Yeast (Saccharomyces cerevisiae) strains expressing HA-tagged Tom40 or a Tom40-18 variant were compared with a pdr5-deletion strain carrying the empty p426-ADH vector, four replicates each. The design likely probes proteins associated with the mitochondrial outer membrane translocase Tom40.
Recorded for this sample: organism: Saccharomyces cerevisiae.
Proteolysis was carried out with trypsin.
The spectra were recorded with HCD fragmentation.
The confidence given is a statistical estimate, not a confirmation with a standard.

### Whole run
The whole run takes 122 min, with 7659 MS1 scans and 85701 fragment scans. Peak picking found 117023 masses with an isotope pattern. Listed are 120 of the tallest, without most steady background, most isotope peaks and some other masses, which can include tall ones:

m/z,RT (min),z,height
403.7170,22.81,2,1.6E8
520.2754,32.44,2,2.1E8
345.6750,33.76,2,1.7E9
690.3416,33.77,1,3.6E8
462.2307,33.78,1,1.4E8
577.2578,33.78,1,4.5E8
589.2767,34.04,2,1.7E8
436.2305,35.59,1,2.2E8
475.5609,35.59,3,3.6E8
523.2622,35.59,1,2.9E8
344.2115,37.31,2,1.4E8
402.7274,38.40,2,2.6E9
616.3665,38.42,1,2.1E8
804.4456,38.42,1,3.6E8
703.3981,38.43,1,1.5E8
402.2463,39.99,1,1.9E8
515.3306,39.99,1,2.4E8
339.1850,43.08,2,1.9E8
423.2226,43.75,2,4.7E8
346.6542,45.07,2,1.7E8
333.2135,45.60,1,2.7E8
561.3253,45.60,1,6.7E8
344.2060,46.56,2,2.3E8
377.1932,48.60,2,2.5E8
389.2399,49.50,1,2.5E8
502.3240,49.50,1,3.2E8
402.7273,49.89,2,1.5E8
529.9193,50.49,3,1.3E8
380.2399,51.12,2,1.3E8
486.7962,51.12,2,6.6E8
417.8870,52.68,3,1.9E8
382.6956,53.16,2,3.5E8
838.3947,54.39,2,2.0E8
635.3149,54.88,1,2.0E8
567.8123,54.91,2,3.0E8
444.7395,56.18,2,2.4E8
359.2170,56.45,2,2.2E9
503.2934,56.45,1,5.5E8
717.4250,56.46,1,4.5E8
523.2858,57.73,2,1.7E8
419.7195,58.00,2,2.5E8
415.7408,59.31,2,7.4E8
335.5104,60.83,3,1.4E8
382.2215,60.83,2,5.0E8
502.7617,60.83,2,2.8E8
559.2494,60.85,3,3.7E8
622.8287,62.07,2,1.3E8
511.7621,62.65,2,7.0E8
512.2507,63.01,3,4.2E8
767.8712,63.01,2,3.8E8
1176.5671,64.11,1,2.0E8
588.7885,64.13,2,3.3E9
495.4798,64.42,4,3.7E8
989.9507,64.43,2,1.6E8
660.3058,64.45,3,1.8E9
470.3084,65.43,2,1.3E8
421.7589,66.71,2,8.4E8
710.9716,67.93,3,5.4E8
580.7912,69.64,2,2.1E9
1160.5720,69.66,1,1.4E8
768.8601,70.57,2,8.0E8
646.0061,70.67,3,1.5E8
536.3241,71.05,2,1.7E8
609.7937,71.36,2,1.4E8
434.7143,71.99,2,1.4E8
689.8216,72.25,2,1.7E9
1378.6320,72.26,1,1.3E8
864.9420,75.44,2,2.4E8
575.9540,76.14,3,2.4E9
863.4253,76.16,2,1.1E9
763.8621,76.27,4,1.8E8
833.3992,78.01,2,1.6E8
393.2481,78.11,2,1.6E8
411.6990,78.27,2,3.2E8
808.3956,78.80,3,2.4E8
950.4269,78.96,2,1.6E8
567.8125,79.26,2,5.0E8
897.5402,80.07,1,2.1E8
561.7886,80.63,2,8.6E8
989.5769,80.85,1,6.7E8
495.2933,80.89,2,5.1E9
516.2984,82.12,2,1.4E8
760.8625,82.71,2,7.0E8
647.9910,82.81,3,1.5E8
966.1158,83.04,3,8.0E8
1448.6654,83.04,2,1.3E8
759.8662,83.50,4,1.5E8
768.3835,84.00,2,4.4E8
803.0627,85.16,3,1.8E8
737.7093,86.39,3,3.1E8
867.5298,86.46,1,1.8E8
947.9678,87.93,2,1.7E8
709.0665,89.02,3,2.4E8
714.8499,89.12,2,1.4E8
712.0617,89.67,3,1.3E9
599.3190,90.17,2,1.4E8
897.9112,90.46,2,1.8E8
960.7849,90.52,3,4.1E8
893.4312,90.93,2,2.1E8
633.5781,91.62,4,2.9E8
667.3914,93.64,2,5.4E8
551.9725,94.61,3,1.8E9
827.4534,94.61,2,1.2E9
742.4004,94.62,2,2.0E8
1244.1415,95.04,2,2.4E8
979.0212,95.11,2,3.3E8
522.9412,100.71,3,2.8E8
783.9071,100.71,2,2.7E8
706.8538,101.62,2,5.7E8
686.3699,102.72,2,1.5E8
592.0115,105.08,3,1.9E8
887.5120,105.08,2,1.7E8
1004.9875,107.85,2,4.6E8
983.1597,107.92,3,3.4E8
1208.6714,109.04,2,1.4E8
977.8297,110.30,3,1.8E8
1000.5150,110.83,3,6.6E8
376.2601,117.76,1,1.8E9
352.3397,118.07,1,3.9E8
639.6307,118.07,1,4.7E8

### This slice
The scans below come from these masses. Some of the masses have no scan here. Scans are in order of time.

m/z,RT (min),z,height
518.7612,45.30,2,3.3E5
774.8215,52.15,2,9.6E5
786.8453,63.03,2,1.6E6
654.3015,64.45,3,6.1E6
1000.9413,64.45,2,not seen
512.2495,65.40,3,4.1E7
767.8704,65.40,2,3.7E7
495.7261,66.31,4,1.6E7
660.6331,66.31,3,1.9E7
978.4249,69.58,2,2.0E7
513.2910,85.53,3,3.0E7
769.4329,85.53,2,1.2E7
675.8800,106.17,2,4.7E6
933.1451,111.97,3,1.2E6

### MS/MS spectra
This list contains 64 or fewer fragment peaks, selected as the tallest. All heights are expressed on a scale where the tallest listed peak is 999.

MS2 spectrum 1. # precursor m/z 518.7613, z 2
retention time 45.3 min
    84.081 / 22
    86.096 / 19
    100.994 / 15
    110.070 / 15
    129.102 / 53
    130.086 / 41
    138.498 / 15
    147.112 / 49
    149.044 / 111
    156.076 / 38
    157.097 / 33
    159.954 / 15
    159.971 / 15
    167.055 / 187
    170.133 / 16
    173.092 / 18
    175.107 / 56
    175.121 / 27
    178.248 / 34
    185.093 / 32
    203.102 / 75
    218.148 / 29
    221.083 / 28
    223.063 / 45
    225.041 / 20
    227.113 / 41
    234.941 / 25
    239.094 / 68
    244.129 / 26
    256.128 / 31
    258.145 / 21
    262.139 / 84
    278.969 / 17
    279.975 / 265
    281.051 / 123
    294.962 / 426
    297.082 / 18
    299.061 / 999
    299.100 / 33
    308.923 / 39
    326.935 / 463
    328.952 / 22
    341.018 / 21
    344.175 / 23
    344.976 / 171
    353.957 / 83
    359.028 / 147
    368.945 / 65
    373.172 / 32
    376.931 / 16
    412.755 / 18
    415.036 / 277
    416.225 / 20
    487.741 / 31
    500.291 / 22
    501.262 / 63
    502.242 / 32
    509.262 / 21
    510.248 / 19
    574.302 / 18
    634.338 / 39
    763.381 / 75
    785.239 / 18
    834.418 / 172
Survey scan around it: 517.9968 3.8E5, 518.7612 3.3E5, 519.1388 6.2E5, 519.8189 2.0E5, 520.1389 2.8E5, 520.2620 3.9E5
Match: TTAEDTSIAK [fairly high]
Labelled peaks: 834.418: y8, 763.381: y7, 203.102: b2, 175.107: a2, 129.102: y1-H2O, 147.112: y1, 130.086: y1-NH3, 634.338: y6, 185.093: b2-H2O, 256.128: b3-H2O, 218.148: y2, 84.081: immonium K-NH3, 86.096: immonium L/I, 510.248: p-NH3 2+

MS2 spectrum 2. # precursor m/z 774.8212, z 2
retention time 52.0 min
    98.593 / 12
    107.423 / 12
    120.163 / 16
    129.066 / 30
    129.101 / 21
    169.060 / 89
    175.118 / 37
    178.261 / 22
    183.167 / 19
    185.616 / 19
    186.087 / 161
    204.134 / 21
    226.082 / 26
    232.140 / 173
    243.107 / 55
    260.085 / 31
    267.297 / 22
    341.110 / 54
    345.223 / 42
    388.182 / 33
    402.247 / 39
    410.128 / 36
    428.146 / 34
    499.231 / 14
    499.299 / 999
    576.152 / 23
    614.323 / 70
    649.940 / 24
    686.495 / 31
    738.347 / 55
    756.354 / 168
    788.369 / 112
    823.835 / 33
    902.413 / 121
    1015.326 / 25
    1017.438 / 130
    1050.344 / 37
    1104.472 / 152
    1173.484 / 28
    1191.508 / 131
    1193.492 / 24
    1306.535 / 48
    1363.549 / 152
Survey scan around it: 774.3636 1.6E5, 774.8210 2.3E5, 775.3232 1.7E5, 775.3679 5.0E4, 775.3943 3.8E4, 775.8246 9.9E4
Match: GQGDSSDNC[+71.0371]DPGLGR [fairly high]
Labelled peaks: 499.299: y5, 232.140: y2, 186.087: b2, 1363.549: y13, 1104.472: y10, 1191.508: y11, 1017.438: y9, 902.413: y8, 788.369: y7, 169.060: b2-NH3, 614.323: y6, 243.107: b3, 341.110: b4-NH3, 1306.535: y12, 345.223: y3, 402.247: y4, 175.118: y1, 1050.344: b10, 260.085: int GDS, 1173.484: y11-H2O, 226.082: b3-NH3

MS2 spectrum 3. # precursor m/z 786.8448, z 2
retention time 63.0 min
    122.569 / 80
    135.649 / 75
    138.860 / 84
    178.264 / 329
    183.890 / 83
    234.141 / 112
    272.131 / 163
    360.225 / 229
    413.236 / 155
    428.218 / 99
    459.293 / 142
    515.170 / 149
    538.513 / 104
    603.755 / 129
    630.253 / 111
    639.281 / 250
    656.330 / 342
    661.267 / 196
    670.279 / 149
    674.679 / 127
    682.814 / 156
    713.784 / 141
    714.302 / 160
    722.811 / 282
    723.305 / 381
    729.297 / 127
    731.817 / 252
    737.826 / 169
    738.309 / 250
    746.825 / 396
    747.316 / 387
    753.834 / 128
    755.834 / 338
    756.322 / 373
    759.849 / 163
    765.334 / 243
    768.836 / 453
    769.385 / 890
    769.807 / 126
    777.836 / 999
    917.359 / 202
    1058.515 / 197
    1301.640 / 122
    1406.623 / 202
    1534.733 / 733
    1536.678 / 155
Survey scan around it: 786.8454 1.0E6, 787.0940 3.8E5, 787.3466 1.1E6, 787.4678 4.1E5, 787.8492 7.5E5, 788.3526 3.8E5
Match: RDGVLDSVTDQDSK, carrying a calcium ion in place of two protons (+37.947 Da) at an undetermined site [low]
Labelled peaks: 777.836: p-H2O 2+, 656.330: b6, 917.359: y8, 1058.515: b10, 661.267: b12-H2O 2+, 272.131: b2, 515.170: y4, 670.279: b12 2+, 713.784: b13 2+, 234.141: y2, 428.218: b4

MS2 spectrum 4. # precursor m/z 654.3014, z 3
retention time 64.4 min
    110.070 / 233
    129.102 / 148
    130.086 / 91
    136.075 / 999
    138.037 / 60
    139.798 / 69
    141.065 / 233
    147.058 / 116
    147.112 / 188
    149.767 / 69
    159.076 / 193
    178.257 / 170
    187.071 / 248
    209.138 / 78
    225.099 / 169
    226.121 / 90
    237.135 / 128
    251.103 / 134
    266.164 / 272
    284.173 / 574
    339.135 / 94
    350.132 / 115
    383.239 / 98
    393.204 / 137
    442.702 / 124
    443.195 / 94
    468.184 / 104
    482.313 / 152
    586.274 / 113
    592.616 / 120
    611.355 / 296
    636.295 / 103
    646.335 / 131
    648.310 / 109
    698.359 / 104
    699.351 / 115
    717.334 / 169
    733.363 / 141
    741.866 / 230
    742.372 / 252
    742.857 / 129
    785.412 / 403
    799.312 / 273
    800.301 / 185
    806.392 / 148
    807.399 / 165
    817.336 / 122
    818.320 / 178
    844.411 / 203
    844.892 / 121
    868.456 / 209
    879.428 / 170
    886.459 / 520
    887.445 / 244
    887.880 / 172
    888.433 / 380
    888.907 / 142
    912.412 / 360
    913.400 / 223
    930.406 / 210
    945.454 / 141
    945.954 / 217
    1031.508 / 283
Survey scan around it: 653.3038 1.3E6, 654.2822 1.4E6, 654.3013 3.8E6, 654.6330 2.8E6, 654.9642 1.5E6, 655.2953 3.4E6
Match: no confident match

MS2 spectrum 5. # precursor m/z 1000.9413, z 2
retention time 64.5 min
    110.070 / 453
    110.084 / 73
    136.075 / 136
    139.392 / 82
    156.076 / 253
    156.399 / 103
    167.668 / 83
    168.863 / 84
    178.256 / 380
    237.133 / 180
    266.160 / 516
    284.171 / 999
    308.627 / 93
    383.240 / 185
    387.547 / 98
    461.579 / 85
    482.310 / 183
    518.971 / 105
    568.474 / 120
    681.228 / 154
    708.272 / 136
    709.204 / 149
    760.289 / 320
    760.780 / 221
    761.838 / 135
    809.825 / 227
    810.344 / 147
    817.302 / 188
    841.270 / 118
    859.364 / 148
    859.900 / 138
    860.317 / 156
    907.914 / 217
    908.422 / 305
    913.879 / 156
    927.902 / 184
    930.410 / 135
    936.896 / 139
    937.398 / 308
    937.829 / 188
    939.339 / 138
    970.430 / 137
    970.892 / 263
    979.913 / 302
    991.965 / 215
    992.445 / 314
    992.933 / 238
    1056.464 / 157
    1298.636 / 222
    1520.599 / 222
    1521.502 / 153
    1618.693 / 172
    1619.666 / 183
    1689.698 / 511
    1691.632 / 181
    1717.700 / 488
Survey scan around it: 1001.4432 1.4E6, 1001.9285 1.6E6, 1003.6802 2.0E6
Match: ADYESHNLYTC[Propionamide]EVVHK with a sodium ion in place of a proton (+21.982 Da) (unlocalised) [low]
Labelled peaks: 284.171: y2, 266.160: y2-H2O, 1717.700: b14, 110.070: immonium H, 760.289: b12 2+, 992.445: p-NH3 2+, 908.422: y7, 809.825: b13 2+, 1298.636: y10, 907.914: y14 2+, 817.302: b7, 383.240: y3, 927.902: b15 2+, 482.310: y4, 859.364: b14 2+, 136.075: immonium Y, 930.410: b8

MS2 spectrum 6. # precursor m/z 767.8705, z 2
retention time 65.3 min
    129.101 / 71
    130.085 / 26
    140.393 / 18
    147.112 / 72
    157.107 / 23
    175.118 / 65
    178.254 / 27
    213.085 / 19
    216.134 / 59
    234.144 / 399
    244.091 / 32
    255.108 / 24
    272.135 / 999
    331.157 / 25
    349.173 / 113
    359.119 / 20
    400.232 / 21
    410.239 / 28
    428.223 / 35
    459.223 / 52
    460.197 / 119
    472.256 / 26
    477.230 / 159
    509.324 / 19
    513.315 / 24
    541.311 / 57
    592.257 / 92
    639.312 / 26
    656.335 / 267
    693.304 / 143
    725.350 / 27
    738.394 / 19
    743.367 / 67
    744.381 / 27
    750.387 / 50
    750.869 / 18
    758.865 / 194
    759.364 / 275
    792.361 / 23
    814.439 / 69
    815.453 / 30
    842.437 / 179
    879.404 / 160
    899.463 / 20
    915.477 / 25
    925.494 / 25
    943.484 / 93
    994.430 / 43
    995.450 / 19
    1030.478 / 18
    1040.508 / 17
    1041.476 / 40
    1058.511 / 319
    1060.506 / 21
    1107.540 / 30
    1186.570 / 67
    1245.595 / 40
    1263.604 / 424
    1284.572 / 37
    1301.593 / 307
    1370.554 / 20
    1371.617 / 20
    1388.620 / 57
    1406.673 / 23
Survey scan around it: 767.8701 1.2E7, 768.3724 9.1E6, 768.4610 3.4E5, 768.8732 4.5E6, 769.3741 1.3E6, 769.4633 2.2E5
Match: RDGVLDSVTDQDSK [high]
Labelled peaks: 272.135: b2, 1263.604: y12, 234.144: y2, 1058.511: b10, 1301.593: b12, 759.364: p-NH3 2+, 656.335: b6, 758.865: p-H2O 2+, 842.437: b8, 879.404: y8, 477.230: y4, 693.304: y6, 349.173: y3, 943.484: b9, 592.257: y5, 147.112: y1, 129.101: y1-H2O, 814.439: a8, 1186.570: b11, 743.367: b7, 216.134: y2-H2O, 1388.620: b13, 541.311: b5, 459.223: y4-H2O, 994.430: y9, 1245.595: y12-H2O, 1041.476: b10-NH3, 1284.572: b12-NH3, 428.223: b4, 244.091: int DQ, 725.350: b7-H2O, 130.085: y1-NH3, 639.312: b6-NH3, 331.157: y3-H2O, 255.108: b2-NH3, 513.315: a5, 400.232: a4, 359.119: int DQD, 1040.508: b10-H2O

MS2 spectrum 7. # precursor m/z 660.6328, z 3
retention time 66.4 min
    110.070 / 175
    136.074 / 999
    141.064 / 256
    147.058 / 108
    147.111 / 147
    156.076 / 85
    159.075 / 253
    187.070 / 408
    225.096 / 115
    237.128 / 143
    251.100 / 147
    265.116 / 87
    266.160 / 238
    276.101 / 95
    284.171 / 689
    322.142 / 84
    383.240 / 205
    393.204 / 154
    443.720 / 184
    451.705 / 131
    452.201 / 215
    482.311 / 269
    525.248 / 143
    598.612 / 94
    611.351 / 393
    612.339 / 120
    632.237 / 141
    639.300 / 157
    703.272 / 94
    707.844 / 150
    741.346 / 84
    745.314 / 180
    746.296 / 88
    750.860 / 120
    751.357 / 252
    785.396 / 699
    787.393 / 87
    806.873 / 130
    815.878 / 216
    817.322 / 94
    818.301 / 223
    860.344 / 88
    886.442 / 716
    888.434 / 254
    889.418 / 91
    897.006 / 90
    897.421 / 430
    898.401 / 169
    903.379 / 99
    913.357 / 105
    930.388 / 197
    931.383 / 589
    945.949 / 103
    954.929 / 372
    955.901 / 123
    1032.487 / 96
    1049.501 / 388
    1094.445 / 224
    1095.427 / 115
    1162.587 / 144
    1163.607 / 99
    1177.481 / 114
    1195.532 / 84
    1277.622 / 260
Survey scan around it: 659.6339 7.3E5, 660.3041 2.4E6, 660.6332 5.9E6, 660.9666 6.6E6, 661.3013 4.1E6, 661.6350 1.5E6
Match: ADYESHN[+0.9840]LYTC[+71.0371]EVVHK [fairly high]
Labelled peaks: 136.074: immonium Y, 886.442: y7, 785.396: y6, 284.171: y2, 931.383: b8, 897.421: y14 2+, 187.070: b2, 611.351: y5, 1049.501: y8, 954.929: y15 2+, 482.311: y4, 1277.622: y10, 159.075: a2, 751.357: y12 2+, 266.160: y2-H2O, 1094.445: b9, 818.301: b7, 815.878: y13 2+, 383.240: y3, 443.720: y7 2+, 110.070: immonium H, 393.204: y6 2+, 707.844: y11 2+, 147.111: y1, 1162.587: y9, 525.248: y8 2+, 806.873: y13-H2O 2+, 225.096: int SH, 1177.481: b10-H2O, 913.357: b8-H2O, 903.379: a8, 1032.487: y8-NH3, 276.101: int TC[+71.0371], 703.272: b6, 598.612: y14 3+, 265.116: int YT, 322.142: a3

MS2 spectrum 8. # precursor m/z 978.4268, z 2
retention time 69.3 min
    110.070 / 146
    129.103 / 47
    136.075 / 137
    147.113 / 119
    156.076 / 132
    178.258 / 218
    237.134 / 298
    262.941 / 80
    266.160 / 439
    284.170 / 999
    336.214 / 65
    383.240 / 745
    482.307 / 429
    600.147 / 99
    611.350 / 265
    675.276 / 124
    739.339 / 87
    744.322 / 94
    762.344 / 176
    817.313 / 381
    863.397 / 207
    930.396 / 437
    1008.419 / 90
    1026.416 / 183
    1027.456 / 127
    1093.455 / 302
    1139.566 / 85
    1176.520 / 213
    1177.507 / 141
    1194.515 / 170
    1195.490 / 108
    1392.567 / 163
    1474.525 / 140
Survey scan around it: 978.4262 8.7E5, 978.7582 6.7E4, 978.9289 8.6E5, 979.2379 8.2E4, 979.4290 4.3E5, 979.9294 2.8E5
Match: ADYESHNLYTC[+47.9847]EVVHK [low]
Labelled peaks: 284.170: y2, 383.240: y3, 266.160: y2-H2O, 930.396: b8, 482.307: y4, 817.313: b7, 1093.455: b9, 237.134: int VH, 611.350: y5, 863.397: y7, 762.344: y6, 1194.515: b10, 110.070: immonium H, 1474.525: b12, 136.075: immonium Y, 147.113: y1, 744.322: y6-H2O, 739.339: y12 2+, 129.103: y1-H2O

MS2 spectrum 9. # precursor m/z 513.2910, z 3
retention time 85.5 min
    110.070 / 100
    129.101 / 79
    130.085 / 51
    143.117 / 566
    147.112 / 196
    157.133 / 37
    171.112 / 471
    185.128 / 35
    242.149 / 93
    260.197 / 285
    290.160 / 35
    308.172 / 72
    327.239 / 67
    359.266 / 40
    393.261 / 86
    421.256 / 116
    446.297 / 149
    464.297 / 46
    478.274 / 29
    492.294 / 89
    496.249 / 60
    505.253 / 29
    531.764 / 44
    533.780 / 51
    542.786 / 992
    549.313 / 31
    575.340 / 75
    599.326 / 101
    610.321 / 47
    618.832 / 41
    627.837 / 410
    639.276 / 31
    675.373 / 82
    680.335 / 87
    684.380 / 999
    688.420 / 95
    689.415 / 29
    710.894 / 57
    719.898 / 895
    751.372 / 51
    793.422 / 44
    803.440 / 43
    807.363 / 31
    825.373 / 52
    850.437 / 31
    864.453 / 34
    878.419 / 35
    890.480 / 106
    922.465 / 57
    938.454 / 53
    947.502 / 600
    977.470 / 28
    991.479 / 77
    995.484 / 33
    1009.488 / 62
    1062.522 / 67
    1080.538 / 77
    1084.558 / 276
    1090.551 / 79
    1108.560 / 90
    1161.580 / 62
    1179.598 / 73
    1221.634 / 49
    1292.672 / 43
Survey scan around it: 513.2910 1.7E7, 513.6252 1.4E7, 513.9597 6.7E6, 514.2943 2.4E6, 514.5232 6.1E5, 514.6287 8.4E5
Match: VALGIHGSDIESVLK [high]
Labelled peaks: 684.380: y13 2+, 542.786: y10 2+, 719.898: y14 2+, 947.502: y9, 143.117: a2, 171.112: b2, 627.837: y12 2+, 260.197: y2, 1084.558: y10, 147.112: y1, 446.297: y4, 421.256: int LGIH, 890.480: y8, 599.326: y11 2+, 110.070: immonium H, 688.420: y6, 242.149: int ALG, 675.373: y13-H2O 2+, 129.101: y1-H2O, 575.340: y5, 1179.598: b12, 308.172: int GIH, 1161.580: b12-H2O, 710.894: y14-H2O 2+, 130.085: y1-NH3, 533.780: y10-H2O 2+, 803.440: y7, 618.832: y12-H2O 2+, 359.266: y3, 157.133: int AL-CO, 185.128: int AL, 850.437: b9

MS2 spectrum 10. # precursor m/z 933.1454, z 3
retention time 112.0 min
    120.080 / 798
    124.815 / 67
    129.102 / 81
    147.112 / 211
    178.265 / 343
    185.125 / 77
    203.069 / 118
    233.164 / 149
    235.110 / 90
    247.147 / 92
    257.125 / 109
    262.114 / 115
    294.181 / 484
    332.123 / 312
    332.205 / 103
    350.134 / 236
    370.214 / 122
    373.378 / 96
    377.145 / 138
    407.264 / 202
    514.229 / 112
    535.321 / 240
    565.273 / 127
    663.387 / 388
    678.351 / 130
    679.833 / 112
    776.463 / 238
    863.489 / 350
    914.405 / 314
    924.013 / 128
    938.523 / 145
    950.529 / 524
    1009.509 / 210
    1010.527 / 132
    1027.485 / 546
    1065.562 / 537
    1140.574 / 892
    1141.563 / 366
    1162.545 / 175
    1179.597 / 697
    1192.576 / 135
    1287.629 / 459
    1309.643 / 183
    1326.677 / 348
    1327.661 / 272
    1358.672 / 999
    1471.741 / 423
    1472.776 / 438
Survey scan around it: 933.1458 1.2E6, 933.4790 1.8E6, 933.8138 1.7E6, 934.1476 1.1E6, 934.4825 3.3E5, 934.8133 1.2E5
Match: DSFIAQDHILFALFNDSSIQQIFK [high]
Labelled peaks: 1358.672: b12, 1140.574: b10, 120.080: immonium F, 1179.597: y10, 1027.485: b9, 1065.562: y9, 950.529: y8, 294.181: y2, 1287.629: b11, 1471.741: b13, 663.387: y5, 863.489: y7, 1326.677: y11, 914.405: b8, 332.123: b3-H2O, 535.321: y4, 776.463: y6, 350.134: b3, 147.112: y1, 407.264: y3, 1309.643: y11-NH3, 377.145: int FND, 203.069: b2, 679.833: b12 2+, 257.125: int QQ, 129.102: y1-H2O

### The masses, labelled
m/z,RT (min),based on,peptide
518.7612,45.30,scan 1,TTAEDTSIAK
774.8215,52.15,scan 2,GQGDSSDNC[+71.0371]DPGLGR
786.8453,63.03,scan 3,RDGVLDSVTDQDSK with a calcium ion in place of two protons (+37.947 Da); the site is not settled (only a guess)
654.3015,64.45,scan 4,unknown
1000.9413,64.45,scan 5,ADYESHNLYTC[Propionamide]EVVHK with a sodium ion in place of a proton (+21.982 Da) (unlocalised) (only a guess)
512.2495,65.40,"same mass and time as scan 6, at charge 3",RDGVLDSVTDQDSK
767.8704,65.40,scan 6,RDGVLDSVTDQDSK
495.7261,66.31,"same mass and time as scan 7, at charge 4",ADYESHN[+0.9840]LYTC[+71.0371]EVVHK
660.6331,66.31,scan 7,ADYESHN[+0.9840]LYTC[+71.0371]EVVHK
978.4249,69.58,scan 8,ADYESHNLYTC[+47.9847]EVVHK (only a guess)
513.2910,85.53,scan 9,VALGIHGSDIESVLK
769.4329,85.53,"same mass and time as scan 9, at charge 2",VALGIHGSDIESVLK
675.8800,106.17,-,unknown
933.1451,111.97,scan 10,DSFIAQDHILFALFNDSSIQQIFK